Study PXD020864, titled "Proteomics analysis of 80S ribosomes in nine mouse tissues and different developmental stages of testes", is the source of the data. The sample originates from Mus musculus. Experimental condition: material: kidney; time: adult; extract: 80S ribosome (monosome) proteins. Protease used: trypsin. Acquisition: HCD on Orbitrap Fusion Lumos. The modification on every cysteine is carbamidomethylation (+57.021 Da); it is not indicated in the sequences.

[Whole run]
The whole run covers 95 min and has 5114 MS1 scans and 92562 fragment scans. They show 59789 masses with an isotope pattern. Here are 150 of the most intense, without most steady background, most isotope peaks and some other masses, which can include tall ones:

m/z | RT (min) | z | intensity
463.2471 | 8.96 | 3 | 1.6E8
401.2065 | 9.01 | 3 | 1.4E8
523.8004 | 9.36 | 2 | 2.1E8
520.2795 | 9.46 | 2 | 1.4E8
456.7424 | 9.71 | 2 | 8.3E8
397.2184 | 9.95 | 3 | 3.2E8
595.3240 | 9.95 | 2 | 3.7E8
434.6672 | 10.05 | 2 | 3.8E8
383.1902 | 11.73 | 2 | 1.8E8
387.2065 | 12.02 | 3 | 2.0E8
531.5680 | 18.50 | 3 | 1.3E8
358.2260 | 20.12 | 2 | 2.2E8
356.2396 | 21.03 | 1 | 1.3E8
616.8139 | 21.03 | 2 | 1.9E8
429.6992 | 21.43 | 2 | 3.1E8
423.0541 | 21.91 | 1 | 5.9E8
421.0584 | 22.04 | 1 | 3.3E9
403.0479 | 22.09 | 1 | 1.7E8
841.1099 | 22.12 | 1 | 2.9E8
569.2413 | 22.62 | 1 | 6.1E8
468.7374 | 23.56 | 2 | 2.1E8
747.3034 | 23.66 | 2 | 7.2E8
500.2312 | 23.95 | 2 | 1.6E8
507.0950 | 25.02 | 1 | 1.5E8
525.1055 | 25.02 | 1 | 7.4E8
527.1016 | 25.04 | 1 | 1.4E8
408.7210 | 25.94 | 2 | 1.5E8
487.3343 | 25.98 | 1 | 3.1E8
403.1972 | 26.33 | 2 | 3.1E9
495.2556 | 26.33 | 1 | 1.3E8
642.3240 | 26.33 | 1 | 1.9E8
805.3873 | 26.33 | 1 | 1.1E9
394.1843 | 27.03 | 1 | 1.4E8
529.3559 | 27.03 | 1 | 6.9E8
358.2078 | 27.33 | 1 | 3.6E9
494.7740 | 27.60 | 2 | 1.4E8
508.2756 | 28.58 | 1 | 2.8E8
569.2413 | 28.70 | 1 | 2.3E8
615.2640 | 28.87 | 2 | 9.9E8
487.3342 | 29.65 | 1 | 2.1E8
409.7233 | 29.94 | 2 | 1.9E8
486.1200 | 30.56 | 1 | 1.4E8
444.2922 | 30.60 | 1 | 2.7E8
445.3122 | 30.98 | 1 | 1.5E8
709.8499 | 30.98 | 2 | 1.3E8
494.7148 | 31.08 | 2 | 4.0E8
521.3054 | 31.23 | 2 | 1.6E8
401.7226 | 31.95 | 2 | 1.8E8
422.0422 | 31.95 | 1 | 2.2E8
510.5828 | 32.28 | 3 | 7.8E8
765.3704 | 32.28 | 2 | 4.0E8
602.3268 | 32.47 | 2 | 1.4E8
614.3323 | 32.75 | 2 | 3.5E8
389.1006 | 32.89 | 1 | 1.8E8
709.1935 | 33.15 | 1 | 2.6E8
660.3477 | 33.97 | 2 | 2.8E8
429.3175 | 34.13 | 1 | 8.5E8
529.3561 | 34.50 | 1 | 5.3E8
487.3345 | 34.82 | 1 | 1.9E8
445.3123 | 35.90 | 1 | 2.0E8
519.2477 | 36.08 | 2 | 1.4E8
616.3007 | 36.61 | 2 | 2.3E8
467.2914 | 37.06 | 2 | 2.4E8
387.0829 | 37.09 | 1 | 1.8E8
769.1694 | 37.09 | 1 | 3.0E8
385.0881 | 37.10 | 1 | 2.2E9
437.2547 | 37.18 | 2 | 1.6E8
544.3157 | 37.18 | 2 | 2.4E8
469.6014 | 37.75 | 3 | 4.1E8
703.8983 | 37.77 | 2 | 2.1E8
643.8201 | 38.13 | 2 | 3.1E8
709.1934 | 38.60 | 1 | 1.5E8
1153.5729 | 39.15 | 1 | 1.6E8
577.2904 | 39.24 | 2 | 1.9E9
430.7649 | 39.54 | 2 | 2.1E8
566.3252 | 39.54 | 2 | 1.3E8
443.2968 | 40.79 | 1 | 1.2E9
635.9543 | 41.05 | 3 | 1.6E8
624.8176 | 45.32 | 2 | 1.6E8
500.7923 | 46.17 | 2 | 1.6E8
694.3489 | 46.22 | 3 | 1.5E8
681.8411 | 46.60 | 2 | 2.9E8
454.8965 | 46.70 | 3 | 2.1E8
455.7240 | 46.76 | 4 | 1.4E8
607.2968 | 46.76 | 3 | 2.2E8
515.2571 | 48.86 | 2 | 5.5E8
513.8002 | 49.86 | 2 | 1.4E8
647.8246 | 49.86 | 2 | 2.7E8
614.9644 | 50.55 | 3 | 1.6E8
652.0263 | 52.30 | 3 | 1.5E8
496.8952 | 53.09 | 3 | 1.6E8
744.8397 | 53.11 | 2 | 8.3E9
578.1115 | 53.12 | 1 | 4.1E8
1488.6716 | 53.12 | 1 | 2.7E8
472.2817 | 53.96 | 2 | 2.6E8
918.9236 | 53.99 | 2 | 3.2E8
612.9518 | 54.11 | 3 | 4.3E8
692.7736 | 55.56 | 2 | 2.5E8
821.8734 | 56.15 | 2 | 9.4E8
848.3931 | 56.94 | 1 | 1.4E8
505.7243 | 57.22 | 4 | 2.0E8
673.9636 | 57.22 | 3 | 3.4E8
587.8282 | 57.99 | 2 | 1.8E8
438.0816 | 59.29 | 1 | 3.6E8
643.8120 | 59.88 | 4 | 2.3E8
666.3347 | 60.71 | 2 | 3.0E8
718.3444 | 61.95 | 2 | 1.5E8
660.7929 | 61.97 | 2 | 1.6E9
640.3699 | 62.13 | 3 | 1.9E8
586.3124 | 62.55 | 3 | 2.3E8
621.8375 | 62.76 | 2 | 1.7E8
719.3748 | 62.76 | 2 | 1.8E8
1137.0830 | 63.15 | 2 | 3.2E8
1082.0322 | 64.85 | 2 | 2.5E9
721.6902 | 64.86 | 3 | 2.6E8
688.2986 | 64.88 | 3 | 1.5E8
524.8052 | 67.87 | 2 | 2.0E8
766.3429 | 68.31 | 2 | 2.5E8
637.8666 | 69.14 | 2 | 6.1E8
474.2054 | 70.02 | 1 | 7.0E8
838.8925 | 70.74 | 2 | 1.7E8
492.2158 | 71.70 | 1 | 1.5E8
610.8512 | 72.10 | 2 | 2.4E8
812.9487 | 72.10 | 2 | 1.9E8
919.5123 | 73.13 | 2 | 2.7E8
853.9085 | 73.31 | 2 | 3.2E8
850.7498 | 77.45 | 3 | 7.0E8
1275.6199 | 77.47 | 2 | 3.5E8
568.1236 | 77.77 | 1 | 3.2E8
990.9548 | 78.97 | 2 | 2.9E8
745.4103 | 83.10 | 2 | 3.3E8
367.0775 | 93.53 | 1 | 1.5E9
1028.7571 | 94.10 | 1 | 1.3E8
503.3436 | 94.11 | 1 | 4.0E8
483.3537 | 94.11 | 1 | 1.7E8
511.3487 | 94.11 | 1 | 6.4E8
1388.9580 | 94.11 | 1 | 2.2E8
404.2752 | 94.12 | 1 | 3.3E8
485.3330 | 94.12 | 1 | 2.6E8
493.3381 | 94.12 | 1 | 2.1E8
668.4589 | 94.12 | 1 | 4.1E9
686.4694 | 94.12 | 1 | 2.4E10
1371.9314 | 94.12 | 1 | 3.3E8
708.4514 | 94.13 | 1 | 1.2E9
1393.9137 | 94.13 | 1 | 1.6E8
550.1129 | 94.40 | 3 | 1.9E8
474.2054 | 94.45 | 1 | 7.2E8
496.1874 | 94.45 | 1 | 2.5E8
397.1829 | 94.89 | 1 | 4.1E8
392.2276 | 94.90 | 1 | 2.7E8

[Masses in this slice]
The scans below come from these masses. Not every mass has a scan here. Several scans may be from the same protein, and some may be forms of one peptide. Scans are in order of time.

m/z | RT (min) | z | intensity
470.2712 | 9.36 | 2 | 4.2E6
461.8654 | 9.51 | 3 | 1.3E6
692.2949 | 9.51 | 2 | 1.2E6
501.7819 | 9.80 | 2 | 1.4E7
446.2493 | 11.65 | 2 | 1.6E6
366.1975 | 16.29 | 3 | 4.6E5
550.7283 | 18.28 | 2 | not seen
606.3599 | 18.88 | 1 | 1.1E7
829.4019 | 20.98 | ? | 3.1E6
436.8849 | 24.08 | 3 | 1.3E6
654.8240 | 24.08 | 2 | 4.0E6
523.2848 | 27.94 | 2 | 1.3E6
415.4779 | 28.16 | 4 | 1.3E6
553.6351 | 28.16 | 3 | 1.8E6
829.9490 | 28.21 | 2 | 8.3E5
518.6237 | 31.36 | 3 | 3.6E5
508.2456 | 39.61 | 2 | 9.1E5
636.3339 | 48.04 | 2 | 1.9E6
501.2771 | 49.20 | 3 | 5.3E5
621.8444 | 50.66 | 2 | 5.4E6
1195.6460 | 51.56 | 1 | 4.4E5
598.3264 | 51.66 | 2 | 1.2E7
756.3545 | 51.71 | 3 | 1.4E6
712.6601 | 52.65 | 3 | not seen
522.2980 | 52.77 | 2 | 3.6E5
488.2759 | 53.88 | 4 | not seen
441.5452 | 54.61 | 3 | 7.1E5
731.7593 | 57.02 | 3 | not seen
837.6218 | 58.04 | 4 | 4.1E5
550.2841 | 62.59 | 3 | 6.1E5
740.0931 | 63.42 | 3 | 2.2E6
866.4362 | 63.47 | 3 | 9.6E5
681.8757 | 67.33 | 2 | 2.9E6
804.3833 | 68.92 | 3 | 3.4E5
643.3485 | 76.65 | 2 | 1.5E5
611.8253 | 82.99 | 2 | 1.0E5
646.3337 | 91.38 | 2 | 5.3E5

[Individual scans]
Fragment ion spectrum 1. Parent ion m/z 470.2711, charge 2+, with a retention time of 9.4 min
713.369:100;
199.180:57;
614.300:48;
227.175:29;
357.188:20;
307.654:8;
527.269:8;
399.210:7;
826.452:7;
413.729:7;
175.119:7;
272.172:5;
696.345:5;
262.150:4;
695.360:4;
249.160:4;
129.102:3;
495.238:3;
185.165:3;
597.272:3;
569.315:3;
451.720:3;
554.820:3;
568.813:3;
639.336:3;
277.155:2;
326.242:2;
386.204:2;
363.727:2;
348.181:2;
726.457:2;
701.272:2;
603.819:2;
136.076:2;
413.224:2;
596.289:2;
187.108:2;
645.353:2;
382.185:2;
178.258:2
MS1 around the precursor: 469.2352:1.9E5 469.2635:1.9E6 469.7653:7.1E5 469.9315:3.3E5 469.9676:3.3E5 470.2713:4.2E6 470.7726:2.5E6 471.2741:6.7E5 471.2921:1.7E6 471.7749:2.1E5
Match: LIVSQHSR (near certain)
Protein: Acyl-coenzyme A synthetase ACSM3, mitochondrial (Acsm3, Q3UNX5)
Ion assignments:
- 175.119: y1
- 187.108: int VS
- 199.180: a2
- 227.175: b2
- 262.150: y2
- 307.654: y5++
- 326.242: b3
- 348.181: y6-H2O++
- 357.188: y6++
- 382.185: y3-NH3
- 399.210: y3
- 413.729: y7++
- 527.269: y4
- 596.289: y5-H2O
- 597.272: y5-NH3
- 614.300: y5
- 695.360: y6-H2O
- 696.345: y6-NH3
- 713.369: y6
- 826.452: y7

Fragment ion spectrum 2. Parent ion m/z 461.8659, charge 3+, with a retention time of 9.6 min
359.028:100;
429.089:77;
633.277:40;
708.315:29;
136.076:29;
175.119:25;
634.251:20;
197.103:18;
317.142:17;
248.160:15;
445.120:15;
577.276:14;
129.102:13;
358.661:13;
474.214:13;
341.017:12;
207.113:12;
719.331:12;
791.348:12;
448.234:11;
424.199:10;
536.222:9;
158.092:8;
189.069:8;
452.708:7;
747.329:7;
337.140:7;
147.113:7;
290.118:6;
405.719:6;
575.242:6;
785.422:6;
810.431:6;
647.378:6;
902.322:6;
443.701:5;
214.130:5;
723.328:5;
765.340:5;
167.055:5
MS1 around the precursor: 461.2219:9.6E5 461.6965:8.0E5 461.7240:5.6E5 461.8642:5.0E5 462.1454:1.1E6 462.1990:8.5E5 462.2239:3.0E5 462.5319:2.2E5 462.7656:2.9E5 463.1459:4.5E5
Match: YASDSHTCVDTK (very likely)
Protein: Acyl-coenzyme A synthetase ACSM3, mitochondrial (Acsm3, Q3UNX5)
Ion assignments:
- 129.102: y1-H2O
- 136.076: imm Y
- 147.113: y1
- 207.113: a2
- 248.160: y2
- 474.214: y8++
- 575.242: y10++
- 723.328: y6

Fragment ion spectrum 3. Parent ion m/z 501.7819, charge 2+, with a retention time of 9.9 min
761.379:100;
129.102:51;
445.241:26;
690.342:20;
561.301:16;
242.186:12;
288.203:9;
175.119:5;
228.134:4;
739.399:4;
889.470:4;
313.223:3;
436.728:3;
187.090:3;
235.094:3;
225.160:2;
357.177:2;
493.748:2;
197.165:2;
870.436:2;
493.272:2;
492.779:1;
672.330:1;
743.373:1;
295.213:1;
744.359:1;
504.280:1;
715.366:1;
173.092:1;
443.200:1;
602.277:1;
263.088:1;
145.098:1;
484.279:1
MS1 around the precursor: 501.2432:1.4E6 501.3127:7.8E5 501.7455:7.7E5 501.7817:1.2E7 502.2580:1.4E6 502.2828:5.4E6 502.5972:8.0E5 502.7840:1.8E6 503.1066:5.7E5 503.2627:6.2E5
Match: LKAEGSEIR (near certain)
Protein: Protein disulfide-isomerase (P4hb, P09103)
Ion assignments:
- 175.119: y1
- 225.160: b2-NH3
- 242.186: b2
- 288.203: y2
- 295.213: b3-H2O
- 313.223: b3
- 436.728: y8-NH3++
- 445.241: y8++
- 492.779: precursor-H2O++
- 493.272: precursor-NH3++
- 504.280: y4
- 561.301: y5
- 672.330: y6-H2O
- 690.342: y6
- 715.366: b7
- 743.373: y7-H2O
- 744.359: y7-NH3
- 761.379: y7
- 889.470: y8

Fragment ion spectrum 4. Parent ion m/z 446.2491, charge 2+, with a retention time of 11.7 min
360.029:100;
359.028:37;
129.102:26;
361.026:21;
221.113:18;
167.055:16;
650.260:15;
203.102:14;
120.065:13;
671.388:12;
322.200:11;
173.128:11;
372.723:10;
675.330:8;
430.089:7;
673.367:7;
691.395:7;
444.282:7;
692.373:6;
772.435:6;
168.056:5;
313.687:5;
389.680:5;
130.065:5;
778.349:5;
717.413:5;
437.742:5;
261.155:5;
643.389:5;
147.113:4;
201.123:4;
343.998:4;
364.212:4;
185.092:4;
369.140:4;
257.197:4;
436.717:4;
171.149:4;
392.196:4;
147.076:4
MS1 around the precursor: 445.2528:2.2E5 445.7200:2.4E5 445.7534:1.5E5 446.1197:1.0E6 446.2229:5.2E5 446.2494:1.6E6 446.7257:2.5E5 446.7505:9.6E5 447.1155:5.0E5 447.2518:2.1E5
Match: KKEWVTT (near certain)
Protein: Acyl-coenzyme A synthetase ACSM3, mitochondrial (Acsm3, Q3UNX5)
Ion assignments:
- 120.065: y1
- 203.102: y2-H2O
- 221.113: y2
- 257.197: b2
- 437.742: precursor-NH3++
- 643.389: a5
- 671.388: b5
- 772.435: b6

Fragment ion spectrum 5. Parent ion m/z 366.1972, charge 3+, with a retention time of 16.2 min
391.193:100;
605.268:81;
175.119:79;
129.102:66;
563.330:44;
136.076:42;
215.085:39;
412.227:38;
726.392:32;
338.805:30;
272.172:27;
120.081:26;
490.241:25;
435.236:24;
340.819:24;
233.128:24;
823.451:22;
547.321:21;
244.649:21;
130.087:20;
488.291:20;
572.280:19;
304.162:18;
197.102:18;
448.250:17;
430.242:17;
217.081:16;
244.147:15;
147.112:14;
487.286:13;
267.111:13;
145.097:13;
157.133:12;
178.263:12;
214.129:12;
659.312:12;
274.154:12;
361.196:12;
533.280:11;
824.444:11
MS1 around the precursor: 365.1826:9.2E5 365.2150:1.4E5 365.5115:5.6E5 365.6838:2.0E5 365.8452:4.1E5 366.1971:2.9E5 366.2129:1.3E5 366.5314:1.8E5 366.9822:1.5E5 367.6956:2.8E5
Match: TTAPYKYPR (near certain)
Protein: Acyl-coenzyme A synthetase ACSM3, mitochondrial (Acsm3, Q3UNX5)
Ion assignments:
- 136.076: imm Y
- 175.119: y1
- 272.172: y2
- 412.227: y6++
- 435.236: y3
- 563.330: y4
- 726.392: y5
- 823.451: y6

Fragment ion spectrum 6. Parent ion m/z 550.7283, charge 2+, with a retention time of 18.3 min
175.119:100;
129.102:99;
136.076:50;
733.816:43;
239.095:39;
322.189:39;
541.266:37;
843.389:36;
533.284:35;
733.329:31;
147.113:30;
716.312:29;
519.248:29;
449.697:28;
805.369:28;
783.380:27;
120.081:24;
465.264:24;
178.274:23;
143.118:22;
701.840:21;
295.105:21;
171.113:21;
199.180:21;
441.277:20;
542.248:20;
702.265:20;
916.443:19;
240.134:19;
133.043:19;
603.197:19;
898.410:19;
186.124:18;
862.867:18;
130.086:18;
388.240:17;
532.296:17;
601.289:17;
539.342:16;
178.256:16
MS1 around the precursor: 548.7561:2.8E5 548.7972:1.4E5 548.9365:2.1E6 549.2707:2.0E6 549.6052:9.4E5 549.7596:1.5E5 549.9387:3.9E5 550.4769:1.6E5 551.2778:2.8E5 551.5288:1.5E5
Match: none found

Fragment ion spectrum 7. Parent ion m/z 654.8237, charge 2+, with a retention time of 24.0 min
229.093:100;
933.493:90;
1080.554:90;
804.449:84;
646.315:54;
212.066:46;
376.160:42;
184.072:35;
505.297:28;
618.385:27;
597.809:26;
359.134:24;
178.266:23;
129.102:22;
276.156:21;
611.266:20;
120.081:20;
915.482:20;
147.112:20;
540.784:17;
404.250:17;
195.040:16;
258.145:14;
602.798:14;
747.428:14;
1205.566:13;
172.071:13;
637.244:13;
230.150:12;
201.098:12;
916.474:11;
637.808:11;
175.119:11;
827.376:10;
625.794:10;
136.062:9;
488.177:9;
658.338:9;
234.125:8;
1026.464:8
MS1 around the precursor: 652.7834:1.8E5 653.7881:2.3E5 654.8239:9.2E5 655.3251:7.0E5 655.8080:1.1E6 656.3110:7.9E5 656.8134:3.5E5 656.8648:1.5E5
Match: NNFEGEITKEK (near certain)
Protein: Protein disulfide-isomerase (P4hb, P09103)
Ion assignments:
- 120.081: imm F
- 129.102: y1-H2O
- 147.112: y1
- 201.098: a2
- 212.066: b2-NH3
- 229.093: b2
- 230.150: int TK
- 258.145: y2-H2O
- 276.156: y2
- 359.134: b3-NH3
- 376.160: b3
- 404.250: y3
- 488.177: b4-NH3
- 505.297: y4
- 540.784: y9++
- 597.809: y10++
- 618.385: y5
- 646.315: precursor-NH3++
- 747.428: y6
- 804.449: y7
- 915.482: y8-H2O
- 916.474: y8-NH3
- 933.493: y8
- 1080.554: y9

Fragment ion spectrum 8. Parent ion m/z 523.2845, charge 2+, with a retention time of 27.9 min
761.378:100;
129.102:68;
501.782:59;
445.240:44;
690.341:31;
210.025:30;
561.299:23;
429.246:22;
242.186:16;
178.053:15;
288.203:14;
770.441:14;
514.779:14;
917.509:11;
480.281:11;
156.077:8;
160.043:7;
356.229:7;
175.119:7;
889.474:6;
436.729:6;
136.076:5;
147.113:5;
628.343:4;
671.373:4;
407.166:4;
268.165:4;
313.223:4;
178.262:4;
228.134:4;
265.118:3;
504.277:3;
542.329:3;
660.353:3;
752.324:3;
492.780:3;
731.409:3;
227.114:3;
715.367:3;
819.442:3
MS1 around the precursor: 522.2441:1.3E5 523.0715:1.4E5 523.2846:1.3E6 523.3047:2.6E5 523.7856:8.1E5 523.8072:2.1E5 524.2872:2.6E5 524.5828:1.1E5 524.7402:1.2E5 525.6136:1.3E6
Compared with scan 3, the neutral mass is about 43.01 Da heavier. The peaks in common include scan 3's y1, y2, y4, y5, y6, y7, y8 and y8++. Moved by the same mass: that scan's b3 to 356.229.
Match: [+43.0058]-LKAEGSEIR (very likely)
Protein: Protein disulfide-isomerase (P4hb, P09103)
Ion assignments:
- 129.102: a1
- 175.119: y1
- 268.165: b2-NH3
- 288.203: y2
- 356.229: b3
- 436.729: y8-NH3++
- 445.240: y8++
- 504.277: y4
- 561.299: y5
- 690.341: y6
- 761.378: y7
- 889.474: y8

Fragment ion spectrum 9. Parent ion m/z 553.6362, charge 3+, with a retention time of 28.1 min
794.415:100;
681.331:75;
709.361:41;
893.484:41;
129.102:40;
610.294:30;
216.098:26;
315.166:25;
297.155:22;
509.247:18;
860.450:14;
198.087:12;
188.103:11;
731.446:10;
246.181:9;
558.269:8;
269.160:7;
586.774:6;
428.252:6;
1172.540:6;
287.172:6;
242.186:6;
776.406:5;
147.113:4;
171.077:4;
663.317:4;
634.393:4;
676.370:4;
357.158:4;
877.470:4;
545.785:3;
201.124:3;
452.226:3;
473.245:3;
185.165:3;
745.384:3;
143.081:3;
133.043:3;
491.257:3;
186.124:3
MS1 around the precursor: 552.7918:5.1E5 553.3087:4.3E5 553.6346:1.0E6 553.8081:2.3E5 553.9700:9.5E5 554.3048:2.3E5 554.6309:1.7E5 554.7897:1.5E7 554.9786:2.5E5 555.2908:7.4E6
Match: IKPGSMGKPSPAFDVK (very likely)
Protein: Acyl-coenzyme A synthetase ACSM3, mitochondrial (Acsm3, Q3UNX5)
Ion assignments:
- 129.102: y1-H2O
- 147.113: y1
- 242.186: b2
- 246.181: y2
- 473.245: y14+++
- 676.370: y6
- 709.361: y14++
- 745.384: y7-H2O
- 860.450: y8

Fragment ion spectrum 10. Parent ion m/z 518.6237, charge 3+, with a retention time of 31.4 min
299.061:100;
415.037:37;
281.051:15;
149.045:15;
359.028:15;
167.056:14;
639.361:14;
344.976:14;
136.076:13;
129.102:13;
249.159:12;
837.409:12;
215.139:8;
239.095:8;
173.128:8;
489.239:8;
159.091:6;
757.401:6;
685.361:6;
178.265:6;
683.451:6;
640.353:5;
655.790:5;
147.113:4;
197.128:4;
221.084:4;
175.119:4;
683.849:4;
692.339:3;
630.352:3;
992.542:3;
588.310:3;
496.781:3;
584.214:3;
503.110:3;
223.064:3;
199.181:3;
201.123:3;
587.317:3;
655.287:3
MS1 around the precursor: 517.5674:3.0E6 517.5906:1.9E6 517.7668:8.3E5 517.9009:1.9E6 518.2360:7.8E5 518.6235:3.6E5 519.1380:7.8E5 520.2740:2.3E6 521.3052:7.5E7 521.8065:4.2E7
Match: YIATITDKEMLKK (very likely)
Protein: Ankyrin repeat domain-containing protein 17 (Ankrd17, Q99NH0)
Ion assignments:
- 129.102: y1-H2O
- 136.076: imm Y
- 147.113: y1
- 249.159: a2
- 496.781: y8++
- 630.352: y11-H2O++
- 639.361: y11++
- 992.542: y8

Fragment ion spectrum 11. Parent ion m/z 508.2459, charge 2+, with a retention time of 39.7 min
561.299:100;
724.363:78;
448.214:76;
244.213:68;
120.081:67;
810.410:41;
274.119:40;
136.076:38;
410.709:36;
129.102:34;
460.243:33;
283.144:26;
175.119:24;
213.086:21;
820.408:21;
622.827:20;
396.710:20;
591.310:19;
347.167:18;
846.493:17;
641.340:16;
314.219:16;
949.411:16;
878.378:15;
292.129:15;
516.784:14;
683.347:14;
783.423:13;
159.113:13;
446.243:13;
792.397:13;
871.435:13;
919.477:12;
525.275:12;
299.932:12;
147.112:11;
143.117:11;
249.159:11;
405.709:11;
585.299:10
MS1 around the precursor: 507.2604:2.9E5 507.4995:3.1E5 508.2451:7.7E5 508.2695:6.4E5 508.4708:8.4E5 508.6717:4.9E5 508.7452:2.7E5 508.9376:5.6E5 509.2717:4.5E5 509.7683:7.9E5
Match: GSFYITGDR (near certain)
Protein: Acyl-coenzyme A synthetase ACSM3, mitochondrial (Acsm3, Q3UNX5)
Ion assignments:
- 120.081: imm F
- 136.076: imm Y
- 175.119: y1
- 274.119: b3-H2O
- 292.129: b3
- 347.167: y3
- 448.214: y4
- 525.275: int FYIT
- 561.299: y5
- 724.363: y6
- 871.435: y7
Another precursor seems to contribute: LGFHEVHVLPDINQKPQAEHTK (5+), giving y1 147.112, y5 585.299, b6 683.347, y7 810.410, b7 820.408, b8 919.477

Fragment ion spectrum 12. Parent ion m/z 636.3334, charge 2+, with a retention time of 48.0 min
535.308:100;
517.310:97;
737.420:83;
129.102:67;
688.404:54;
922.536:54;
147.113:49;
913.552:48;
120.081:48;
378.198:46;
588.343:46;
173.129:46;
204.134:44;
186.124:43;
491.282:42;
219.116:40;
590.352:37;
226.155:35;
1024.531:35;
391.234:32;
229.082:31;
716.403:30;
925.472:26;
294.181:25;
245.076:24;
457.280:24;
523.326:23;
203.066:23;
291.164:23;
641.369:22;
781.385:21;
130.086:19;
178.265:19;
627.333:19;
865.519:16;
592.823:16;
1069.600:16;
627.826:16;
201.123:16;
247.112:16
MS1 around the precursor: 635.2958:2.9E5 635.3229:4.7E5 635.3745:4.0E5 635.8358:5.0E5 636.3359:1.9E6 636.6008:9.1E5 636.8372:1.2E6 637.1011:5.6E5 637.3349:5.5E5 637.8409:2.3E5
Match: SDFGKFVLSSGK (near certain)
Protein: Calreticulin (Calr, P14211)
Ion assignments:
- 120.081: imm F
- 129.102: y1-H2O
- 130.086: y1-NH3
- 147.113: y1
- 173.129: int LS-CO
- 186.124: y2-H2O
- 201.123: int LS
- 203.066: b2
- 204.134: y2
- 291.164: y3
- 378.198: y4
- 491.282: y5
- 535.308: y10++
- 590.352: y6
- 592.823: y11++
- 627.333: precursor-H2O++
- 627.826: precursor-NH3++
- 737.420: y7
- 781.385: b7
- 865.519: y8
- 922.536: y9
- 1069.600: y10

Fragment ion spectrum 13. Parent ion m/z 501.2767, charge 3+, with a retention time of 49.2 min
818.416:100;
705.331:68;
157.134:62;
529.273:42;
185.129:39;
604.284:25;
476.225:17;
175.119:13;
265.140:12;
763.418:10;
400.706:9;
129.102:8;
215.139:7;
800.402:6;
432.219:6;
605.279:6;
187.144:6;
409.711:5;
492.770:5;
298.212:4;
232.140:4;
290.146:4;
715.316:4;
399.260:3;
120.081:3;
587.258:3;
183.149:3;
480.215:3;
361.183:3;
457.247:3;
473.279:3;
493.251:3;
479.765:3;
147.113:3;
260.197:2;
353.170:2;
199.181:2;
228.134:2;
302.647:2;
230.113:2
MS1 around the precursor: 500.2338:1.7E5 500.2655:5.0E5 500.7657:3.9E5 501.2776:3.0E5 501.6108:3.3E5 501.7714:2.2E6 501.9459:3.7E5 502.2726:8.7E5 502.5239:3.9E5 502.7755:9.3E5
Match: MKVFVTGPLPAEGR (very likely)
Protein: Glyoxylate reductase/hydroxypyruvate reductase (Grhpr, Q91Z53)
Ion assignments:
- 120.081: imm F
- 175.119: y1
- 232.140: y2
- 265.140: y5++
- 361.183: y3
- 432.219: y4
- 529.273: y5
- 763.418: b7
Another precursor seems to contribute: AILTQWDR (2+), giving b2 185.129, y2 290.146, b3 298.212, b4 399.260, y3 476.225, y4 604.284, y5 705.331, y6 818.416

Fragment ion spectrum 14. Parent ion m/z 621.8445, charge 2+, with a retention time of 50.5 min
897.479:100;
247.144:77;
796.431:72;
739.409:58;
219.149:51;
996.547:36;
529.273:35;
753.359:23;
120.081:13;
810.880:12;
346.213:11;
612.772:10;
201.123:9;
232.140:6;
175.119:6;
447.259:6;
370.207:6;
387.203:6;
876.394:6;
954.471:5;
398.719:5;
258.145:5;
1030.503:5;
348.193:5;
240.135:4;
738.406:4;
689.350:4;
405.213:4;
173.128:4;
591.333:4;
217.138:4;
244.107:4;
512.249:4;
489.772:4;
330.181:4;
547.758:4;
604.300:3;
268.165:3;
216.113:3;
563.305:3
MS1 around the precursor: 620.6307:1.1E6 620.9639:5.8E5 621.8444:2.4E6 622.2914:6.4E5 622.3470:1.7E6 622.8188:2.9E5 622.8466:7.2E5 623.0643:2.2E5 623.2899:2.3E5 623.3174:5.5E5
Against scan 13, this peptide measures about 259.13 Da lighter. The peaks in common include scan 13's y1, y2 and y5.
Match: VFVTGPLPAEGR (near certain)
Protein: Glyoxylate reductase/hydroxypyruvate reductase (Grhpr, Q91Z53)
Ion assignments:
- 120.081: imm F
- 173.128: int VT-CO
- 175.119: y1
- 201.123: int VT
- 219.149: a2
- 232.140: y2
- 240.135: int VTG-H2O
- 247.144: b2
- 258.145: int VTG
- 268.165: int GPL
- 330.181: int FVT-H2O
- 346.213: b3
- 348.193: int FVT
- 370.207: y7++
- 398.719: y8++
- 405.213: int FVTG
- 447.259: b4
- 489.772: y10-H2O++
- 512.249: y5-NH3
- 529.273: y5
- 563.305: y11-H2O++
- 739.409: y7
- 796.431: y8
- 897.479: y9
- 996.547: y10

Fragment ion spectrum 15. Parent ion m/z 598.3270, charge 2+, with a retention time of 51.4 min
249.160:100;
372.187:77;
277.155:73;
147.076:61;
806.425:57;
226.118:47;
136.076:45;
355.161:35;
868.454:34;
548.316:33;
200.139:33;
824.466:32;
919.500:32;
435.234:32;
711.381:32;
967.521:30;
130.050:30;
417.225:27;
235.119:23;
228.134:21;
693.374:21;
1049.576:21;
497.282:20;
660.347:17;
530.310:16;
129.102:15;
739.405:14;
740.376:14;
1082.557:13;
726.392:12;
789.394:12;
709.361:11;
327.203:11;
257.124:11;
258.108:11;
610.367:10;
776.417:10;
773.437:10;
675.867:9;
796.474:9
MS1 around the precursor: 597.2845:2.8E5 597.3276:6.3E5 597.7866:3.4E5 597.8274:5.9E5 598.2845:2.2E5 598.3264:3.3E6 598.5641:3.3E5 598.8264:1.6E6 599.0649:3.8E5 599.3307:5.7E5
Match: IYLPHSLPQQ (near certain)
Protein: ATP synthase F(0) complex subunit 8 (Mtatp8, P03930)
Ion assignments:
- 130.050: y1-NH3
- 136.076: imm Y
- 147.076: y1
- 226.118: int PQ
- 235.119: int PH
- 249.160: a2
- 257.124: y2-H2O
- 258.108: y2-NH3
- 277.155: b2
- 355.161: y3-NH3
- 372.187: y3
- 435.234: int LPHS
- 660.347: int PHSLPQ
- 693.374: b6-H2O
- 709.361: y6
- 711.381: b6
- 789.394: y7-NH3
- 796.474: a7
- 824.466: b7
- 919.500: y8
- 1049.576: b9
- 1082.557: y9

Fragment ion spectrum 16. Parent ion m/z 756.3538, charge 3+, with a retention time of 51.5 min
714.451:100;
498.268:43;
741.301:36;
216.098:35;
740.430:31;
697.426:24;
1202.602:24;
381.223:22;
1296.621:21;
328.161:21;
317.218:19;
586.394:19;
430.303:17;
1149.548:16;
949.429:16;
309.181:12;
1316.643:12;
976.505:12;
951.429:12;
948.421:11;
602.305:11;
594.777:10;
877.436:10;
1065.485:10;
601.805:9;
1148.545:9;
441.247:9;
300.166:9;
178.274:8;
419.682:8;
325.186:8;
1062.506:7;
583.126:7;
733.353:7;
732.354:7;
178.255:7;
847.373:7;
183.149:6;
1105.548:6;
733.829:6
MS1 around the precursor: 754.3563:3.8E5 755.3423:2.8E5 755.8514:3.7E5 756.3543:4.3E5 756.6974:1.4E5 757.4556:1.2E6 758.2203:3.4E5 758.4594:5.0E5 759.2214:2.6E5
Match: HCVSAGEPINPEVMEQWRK (very likely)
Protein: Acyl-coenzyme A synthetase ACSM3, mitochondrial (Acsm3, Q3UNX5)
Ion assignments:
- 216.098: int SAG
- 309.181: y4++
- 325.186: int PIN
- 419.682: b8++
- 601.805: y9++
- 602.305: y9++ iso1
- 741.301: b7
- 877.436: y6
- 951.429: b9
- 976.505: y7
- 1065.485: b10
- 1105.548: y8
- 1202.602: y9
- 1316.643: y10

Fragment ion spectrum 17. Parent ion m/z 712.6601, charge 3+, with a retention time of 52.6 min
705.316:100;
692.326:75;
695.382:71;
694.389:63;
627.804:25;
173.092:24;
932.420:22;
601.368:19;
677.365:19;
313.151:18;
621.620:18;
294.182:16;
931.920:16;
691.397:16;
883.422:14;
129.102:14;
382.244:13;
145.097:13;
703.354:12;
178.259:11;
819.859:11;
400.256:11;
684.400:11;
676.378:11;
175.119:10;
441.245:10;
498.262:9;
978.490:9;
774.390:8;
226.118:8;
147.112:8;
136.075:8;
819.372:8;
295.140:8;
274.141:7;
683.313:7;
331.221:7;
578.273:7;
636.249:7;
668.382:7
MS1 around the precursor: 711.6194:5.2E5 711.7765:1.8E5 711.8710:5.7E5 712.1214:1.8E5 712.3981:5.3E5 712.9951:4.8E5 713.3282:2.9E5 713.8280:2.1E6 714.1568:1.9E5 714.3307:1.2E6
Match: TATPQNFSNYESMKQDFK (very likely)
Protein: Acyl-coenzyme A synthetase ACSM3, mitochondrial (Acsm3, Q3UNX5)
Ion assignments:
- 129.102: y1-H2O
- 136.075: imm Y
- 145.097: a2
- 147.112: y1
- 173.092: b2
- 274.141: b3
- 294.182: y2
- 621.620: y15+++
- 819.372: y13++
- 883.422: y7
- 931.920: y15++
- 932.420: y15++ iso1

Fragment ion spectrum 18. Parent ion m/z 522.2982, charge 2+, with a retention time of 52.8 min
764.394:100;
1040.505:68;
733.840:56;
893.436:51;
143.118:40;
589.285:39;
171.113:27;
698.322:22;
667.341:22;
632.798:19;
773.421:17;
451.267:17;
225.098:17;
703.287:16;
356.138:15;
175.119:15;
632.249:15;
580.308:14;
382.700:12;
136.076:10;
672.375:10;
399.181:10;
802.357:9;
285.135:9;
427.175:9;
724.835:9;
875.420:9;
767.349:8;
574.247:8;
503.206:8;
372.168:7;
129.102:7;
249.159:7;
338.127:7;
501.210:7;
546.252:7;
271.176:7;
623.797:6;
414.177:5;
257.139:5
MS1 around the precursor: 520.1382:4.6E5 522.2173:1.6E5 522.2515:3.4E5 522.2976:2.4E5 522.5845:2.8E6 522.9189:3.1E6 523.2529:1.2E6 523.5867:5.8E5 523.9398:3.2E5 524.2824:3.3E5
Match: VK[+43.0058]TPWELK (long shot)
Protein: ATP synthase F(0) complex subunit 8 (Mtatp8, P03930), if the peptide is right
Ion assignments:
- 129.102: y1-H2O
- 271.176: b2
- 451.267: b4-H2O
- 672.375: y5
- 773.421: y6

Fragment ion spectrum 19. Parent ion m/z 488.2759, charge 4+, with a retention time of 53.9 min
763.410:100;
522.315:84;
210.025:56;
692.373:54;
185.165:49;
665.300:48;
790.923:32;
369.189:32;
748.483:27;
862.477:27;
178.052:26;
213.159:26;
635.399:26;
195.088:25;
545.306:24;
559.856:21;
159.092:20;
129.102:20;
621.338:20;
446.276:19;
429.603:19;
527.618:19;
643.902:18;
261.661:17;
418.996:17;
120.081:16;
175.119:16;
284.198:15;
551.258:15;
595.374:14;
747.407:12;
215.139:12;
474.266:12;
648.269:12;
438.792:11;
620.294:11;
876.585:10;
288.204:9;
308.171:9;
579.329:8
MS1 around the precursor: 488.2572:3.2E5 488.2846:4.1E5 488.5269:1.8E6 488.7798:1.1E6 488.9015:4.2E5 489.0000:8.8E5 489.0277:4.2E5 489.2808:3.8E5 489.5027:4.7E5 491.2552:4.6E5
Match: unidentified

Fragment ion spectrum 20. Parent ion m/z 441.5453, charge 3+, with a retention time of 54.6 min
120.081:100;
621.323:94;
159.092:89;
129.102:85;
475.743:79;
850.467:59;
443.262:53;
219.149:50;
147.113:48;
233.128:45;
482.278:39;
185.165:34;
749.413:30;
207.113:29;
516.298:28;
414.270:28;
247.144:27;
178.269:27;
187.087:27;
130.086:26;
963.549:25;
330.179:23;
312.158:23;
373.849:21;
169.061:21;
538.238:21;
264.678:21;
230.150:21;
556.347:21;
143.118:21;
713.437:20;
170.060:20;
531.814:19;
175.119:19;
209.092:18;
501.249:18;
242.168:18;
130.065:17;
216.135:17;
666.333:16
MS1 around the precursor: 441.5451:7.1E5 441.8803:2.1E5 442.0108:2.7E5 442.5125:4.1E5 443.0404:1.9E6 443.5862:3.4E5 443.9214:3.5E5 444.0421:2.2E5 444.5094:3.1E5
Match: EGWGNLKEMMK (very likely)
Protein: Acyl-coenzyme A synthetase ACSM3, mitochondrial (Acsm3, Q3UNX5)
Ion assignments:
- 129.102: y1-H2O
- 130.086: y1-NH3
- 147.113: y1
- 159.092: imm W
- 169.061: b2-H2O
- 475.743: y8++
- 538.238: y4
- 666.333: y5

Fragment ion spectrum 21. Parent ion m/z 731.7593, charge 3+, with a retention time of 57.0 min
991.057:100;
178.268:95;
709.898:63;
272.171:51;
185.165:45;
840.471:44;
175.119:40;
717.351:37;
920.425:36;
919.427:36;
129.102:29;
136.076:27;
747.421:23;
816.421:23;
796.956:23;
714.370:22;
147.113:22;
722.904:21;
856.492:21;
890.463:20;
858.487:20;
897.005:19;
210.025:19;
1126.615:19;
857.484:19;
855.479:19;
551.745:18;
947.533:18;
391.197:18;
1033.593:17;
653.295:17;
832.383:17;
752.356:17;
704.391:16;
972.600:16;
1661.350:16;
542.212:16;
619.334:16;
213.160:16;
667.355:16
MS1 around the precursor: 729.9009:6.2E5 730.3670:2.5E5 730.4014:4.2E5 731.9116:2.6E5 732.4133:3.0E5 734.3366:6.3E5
Match: VISTLSVGVDHLALDEIKKR (very likely)
Protein: Glyoxylate reductase/hydroxypyruvate reductase (Grhpr, Q91Z53)
Ion assignments:
- 175.119: y1
- 185.165: a2
- 213.160: b2
- 709.898: y12-H2O++
- 747.421: y13++
- 796.956: y14++
- 816.421: b16-H2O++
- 840.471: y15++
- 897.005: y16++
- 947.533: y17++
- 972.600: y8
- 991.057: y18++

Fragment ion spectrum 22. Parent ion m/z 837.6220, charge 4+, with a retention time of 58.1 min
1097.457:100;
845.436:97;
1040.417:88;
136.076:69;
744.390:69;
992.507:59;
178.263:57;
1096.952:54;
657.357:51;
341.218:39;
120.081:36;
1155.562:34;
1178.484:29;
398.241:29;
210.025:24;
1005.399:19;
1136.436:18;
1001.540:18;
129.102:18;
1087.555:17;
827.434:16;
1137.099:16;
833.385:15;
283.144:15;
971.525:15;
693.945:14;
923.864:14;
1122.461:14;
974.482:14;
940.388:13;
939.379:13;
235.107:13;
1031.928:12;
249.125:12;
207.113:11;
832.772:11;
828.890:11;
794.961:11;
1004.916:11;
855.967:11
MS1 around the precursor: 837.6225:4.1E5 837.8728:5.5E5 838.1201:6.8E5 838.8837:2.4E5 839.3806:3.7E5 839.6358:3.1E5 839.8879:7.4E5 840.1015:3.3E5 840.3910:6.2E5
Match: YASDSHTCVDTKHDEMMAIYFTSGTTGPPK (very likely)
Protein: Acyl-coenzyme A synthetase ACSM3, mitochondrial (Acsm3, Q3UNX5)
Ion assignments:
- 120.081: imm F
- 129.102: y1-H2O
- 136.076: imm Y
- 207.113: a2
- 235.107: b2
- 249.125: int FT
- 341.218: y3
- 398.241: y4
- 657.357: y7
- 693.945: b18+++
- 744.390: y8
- 827.434: y9-H2O
- 845.436: y9
- 939.379: b16++
- 974.482: y10-H2O
- 992.507: y10
- 1040.417: b18++
- 1096.952: b19++
- 1097.457: b19++ iso1
- 1136.436: b10
- 1155.562: y11
- 1178.484: b20++

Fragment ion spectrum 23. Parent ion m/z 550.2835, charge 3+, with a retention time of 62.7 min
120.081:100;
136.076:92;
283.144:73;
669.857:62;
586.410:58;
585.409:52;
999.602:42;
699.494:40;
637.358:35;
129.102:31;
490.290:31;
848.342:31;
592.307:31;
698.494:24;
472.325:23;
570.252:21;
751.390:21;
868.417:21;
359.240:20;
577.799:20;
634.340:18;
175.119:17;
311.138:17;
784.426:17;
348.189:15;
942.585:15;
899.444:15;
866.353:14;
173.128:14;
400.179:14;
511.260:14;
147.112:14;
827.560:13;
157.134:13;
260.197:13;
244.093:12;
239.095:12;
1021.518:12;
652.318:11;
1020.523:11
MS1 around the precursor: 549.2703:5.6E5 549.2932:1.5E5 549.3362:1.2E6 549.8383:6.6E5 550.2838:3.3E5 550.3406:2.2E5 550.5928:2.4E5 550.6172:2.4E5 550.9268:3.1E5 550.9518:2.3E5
Match: FYALSAKFEPFSNK (near certain)
Protein: Calreticulin (Calr, P14211)
Ion assignments:
- 120.081: imm F
- 129.102: y1-H2O
- 136.076: imm Y
- 147.112: y1
- 283.144: a2
- 311.138: b2
- 348.189: y3
- 577.799: b10++
- 592.307: y5
- 634.340: y11++
- 669.857: y12++
- 751.390: y13++
- 868.417: y7
Another precursor seems to contribute: VGDQILLAIR (2+), giving y1 175.119, y3 359.240, y4 472.325, y5 585.409, y6 698.494

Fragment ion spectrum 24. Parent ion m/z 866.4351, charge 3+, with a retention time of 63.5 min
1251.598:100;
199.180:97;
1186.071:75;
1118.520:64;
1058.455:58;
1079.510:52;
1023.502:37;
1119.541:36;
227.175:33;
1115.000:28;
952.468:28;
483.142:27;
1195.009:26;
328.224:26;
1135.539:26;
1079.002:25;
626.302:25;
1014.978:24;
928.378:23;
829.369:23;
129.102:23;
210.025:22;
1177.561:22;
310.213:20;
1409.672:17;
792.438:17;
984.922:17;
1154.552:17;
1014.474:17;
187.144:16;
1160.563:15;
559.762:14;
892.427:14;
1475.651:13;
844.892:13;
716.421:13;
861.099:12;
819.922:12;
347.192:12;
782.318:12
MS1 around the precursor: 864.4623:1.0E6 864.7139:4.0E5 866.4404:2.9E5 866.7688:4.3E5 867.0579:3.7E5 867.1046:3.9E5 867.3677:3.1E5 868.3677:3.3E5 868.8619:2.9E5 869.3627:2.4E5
Match: LITLEEEMTKYKPESDELTAEK (very likely)
Protein: Protein disulfide-isomerase (P4hb, P09103)
Ion assignments:
- 129.102: y1-H2O
- 199.180: a2
- 227.175: b2
- 310.213: b3-H2O
- 328.224: b3
- 347.192: y3
- 559.762: y10++
- 819.922: y14++
- 892.427: y8
- 1014.474: y17++
- 1014.978: y17++ iso1
- 1079.002: y18++
- 1079.510: y18++ iso1
- 1118.520: y10
- 1135.539: y19++
- 1177.561: y20-NH3++
- 1186.071: y20++
- 1409.672: y12

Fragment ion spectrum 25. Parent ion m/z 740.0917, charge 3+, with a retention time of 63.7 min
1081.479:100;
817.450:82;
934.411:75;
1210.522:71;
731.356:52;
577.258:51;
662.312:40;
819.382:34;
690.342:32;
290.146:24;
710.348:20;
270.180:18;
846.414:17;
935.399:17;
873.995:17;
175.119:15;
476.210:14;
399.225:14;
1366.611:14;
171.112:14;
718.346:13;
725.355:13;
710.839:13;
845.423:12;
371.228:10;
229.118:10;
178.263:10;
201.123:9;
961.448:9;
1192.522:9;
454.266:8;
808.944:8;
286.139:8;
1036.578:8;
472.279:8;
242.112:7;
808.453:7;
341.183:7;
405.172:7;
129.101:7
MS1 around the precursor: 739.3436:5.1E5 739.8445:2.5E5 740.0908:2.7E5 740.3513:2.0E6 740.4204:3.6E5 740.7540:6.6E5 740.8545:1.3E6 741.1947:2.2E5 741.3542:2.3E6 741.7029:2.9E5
Match: TGTVLIPGTTQLTQKDILYR (toss-up)
Protein: Acyl-coenzyme A synthetase ACSM3, mitochondrial (Acsm3, Q3UNX5), if the peptide is right
Ion assignments:
- 175.119: y1
- 242.112: b3-H2O
- 341.183: b4-H2O
- 454.266: b5-H2O
- 472.279: b5
- 808.453: y14-H2O++
- 808.944: y14-NH3++
- 817.450: y14++
- 873.995: y15++
- 1036.578: y8

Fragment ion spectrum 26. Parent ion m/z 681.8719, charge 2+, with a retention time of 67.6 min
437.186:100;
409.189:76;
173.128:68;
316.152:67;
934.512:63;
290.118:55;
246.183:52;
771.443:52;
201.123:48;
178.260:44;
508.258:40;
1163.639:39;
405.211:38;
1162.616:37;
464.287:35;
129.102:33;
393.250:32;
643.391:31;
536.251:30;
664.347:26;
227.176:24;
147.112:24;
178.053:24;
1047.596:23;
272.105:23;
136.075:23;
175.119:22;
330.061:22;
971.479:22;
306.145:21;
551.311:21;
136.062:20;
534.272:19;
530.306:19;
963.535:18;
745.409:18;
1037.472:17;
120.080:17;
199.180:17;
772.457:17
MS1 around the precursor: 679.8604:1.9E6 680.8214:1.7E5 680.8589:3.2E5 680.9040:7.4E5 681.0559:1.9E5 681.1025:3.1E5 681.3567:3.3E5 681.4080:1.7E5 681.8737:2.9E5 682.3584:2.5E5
Match: SLDLYQLQNLR (near certain)
Protein: Carotenoid-cleaving dioxygenase, mitochondrial (Bco2, Q99NF1)
Ion assignments:
- 136.075: imm Y
- 173.128: a2
- 175.119: y1
- 201.123: b2
- 316.152: b3
- 405.211: int LYQ
- 530.306: y4
- 643.391: y5
- 771.443: y6
- 934.512: y7
- 1047.596: y8
- 1162.616: y9

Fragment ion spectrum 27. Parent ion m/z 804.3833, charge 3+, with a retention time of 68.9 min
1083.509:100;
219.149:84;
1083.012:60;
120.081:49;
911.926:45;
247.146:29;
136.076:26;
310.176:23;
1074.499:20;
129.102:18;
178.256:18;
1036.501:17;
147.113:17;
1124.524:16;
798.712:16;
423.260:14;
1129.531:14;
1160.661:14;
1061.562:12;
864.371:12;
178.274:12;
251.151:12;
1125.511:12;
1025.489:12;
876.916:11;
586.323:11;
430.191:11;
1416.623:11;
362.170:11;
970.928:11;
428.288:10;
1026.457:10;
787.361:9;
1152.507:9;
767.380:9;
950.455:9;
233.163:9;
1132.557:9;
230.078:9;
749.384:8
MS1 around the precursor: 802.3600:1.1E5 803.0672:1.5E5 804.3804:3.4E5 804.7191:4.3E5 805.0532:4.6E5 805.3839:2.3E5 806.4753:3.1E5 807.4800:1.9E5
Match: FVDNIASREDLDSAEYYLYK (near certain)
Protein: Small ribosomal subunit protein mS27 (Mrps27, Q8BK72)
Ion assignments:
- 120.081: imm F
- 129.102: y1-H2O
- 136.076: imm Y
- 147.113: y1
- 219.149: a2
- 230.078: int DN
- 247.146: b2
- 310.176: y2
- 362.170: b3
- 423.260: y3
- 586.323: y4
- 749.384: y5
- 798.712: precursor-NH3+++
- 911.926: y15++
- 1025.489: y17++
- 1036.501: y8
- 1074.499: y18-NH3++
- 1083.012: y18++
- 1083.509: y18++ iso1
- 1129.531: b10-H2O

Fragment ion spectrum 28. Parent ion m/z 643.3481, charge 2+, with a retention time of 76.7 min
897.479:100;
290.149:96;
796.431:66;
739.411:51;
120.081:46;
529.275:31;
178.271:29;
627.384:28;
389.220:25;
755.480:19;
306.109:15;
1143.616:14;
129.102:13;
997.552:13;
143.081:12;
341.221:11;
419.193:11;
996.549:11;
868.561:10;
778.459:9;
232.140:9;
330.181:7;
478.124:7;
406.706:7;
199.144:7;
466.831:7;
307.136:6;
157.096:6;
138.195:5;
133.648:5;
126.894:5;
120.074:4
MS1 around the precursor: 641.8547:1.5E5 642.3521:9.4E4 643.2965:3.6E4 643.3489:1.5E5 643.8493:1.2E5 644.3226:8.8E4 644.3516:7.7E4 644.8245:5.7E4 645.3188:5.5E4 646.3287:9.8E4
Compared with scan 14, the neutral mass is about 43.01 Da heavier. Recurring here: scan 14's y2, y5, y7, y8, y9 and y10. Moved by the same mass: scan 14's b2 to 290.149, b3 to 389.220.
Match: [+43.0058]-VFVTGPLPAEGR (very likely)
Protein: Glyoxylate reductase/hydroxypyruvate reductase (Grhpr, Q91Z53)
Ion assignments:
- 120.081: imm F
- 143.081: b1
- 232.140: y2
- 290.149: b2
- 389.220: b3
- 529.275: y5
- 739.411: y7
- 796.431: y8
- 897.479: y9
- 996.549: y10
- 997.552: y10 iso1
- 1143.616: y11

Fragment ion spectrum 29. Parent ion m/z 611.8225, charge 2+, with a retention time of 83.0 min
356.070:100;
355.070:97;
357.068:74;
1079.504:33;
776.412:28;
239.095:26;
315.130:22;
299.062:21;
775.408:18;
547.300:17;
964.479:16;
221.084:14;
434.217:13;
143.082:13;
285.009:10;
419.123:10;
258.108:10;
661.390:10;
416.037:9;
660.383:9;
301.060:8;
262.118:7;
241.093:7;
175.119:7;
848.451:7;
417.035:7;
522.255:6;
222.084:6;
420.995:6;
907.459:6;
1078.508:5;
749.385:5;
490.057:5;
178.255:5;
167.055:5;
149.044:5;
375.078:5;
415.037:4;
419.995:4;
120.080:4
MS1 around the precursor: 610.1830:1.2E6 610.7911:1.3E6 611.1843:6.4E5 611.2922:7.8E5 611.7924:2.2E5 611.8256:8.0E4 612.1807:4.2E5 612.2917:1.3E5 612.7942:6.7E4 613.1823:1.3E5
Match: [+43.0058]-AFIVLNPDYK (toss-up)
Protein: Acyl-coenzyme A synthetase ACSM3, mitochondrial (Acsm3, Q3UNX5), if the peptide is right
Ion assignments:
- 120.080: imm F
- 262.118: b2
- 522.255: y4
- 749.385: y6
- 848.451: y7

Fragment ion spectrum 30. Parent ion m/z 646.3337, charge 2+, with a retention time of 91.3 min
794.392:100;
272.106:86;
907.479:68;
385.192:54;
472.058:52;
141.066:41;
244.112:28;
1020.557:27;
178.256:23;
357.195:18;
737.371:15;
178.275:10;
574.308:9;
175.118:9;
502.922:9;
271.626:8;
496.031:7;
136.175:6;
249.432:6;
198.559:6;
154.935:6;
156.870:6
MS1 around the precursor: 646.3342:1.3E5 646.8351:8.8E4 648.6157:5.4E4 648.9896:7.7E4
Match: [+43.0058]-PMILGYWNVR (very likely)
Protein: Glutathione S-transferase Mu 1 (Gstm1, P10649)
Ion assignments:
- 141.066: b1
- 175.118: y1
- 244.112: a2
- 272.106: b2
- 357.195: a3
- 385.192: b3
- 574.308: y4
- 737.371: y5
- 794.392: y6
- 907.479: y7
- 1020.557: y8

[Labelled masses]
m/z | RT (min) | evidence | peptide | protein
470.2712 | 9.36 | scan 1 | LIVSQHSR | Acsm3
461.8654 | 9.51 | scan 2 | YASDSHTCVDTK | Acsm3
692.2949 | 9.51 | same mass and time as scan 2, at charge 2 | YASDSHTCVDTK | Acsm3
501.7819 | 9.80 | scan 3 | LKAEGSEIR | P4hb
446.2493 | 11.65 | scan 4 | KKEWVTT | Acsm3
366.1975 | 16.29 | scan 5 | TTAPYKYPR | Acsm3
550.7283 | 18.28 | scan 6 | no label | -
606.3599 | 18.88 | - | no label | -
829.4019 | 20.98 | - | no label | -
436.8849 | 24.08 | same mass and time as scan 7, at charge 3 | NNFEGEITKEK | P4hb
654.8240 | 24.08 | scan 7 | NNFEGEITKEK | P4hb
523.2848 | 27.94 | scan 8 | [+43.0058]-LKAEGSEIR | P4hb
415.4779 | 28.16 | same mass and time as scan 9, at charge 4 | IKPGSMGKPSPAFDVK | Acsm3
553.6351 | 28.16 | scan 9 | IKPGSMGKPSPAFDVK | Acsm3
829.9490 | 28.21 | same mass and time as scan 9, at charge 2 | IKPGSMGKPSPAFDVK | Acsm3
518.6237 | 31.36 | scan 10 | YIATITDKEMLKK | Ankrd17
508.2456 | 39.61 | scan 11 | GSFYITGDR | Acsm3
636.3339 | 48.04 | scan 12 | SDFGKFVLSSGK | Calr
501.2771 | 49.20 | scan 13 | MKVFVTGPLPAEGR | Grhpr
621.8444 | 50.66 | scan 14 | VFVTGPLPAEGR | Grhpr
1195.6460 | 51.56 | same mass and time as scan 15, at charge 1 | IYLPHSLPQQ | Mtatp8
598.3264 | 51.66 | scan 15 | IYLPHSLPQQ | Mtatp8
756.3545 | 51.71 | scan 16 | HCVSAGEPINPEVMEQWRK | Acsm3
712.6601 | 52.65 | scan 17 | TATPQNFSNYESMKQDFK | Acsm3
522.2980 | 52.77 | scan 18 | VK[+43.0058]TPWELK (only a guess) | Mtatp8, if the peptide is right
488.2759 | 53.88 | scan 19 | no label | -
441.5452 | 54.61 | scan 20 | EGWGNLKEMMK | Acsm3
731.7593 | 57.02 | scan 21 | VISTLSVGVDHLALDEIKKR | Grhpr
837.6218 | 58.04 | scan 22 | YASDSHTCVDTKHDEMMAIYFTSGTTGPPK | Acsm3
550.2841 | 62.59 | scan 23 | FYALSAKFEPFSNK | Calr
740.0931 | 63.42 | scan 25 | TGTVLIPGTTQLTQKDILYR (uncertain) | Acsm3, if the peptide is right
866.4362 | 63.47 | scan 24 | LITLEEEMTKYKPESDELTAEK | P4hb
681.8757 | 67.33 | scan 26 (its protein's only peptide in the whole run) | SLDLYQLQNLR | Bco2 (rests on one peptide)
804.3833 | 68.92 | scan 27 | FVDNIASREDLDSAEYYLYK | Mrps27
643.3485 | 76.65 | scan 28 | [+43.0058]-VFVTGPLPAEGR | Grhpr
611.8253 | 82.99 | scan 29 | [+43.0058]-AFIVLNPDYK (only a guess) | Acsm3, if the peptide is right
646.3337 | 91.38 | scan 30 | [+43.0058]-PMILGYWNVR | Gstm1

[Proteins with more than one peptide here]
- Scans 1, 2, 4, 5, 9, 11, 16, 17, 20 and 22: 10 peptides of Acyl-coenzyme A synthetase ACSM3, mitochondrial (Acsm3, Q3UNX5). These scans cover residues 28-45, 189-237, 342-360, 387-402, 448-456, 543-551 and 574-580 of its 580 residues. Scans 25 and 29 may belong here too.
- Scans 3, 7, 8 and 24: 3 peptides of Protein disulfide-isomerase (P4hb, P09103). These scans cover residues 72-80, 216-226 and 319-340 of its 509 residues.
- Scans 12 and 23: 2 peptides of Calreticulin (Calr, P14211). These scans cover residues 44-55 and 74-87 of its 416 residues.
- Scans 13, 14, 21 and 28: 3 peptides of Glyoxylate reductase/hydroxypyruvate reductase (Grhpr, Q91Z53). These scans cover residues 7-20 and 77-96 of its 328 residues.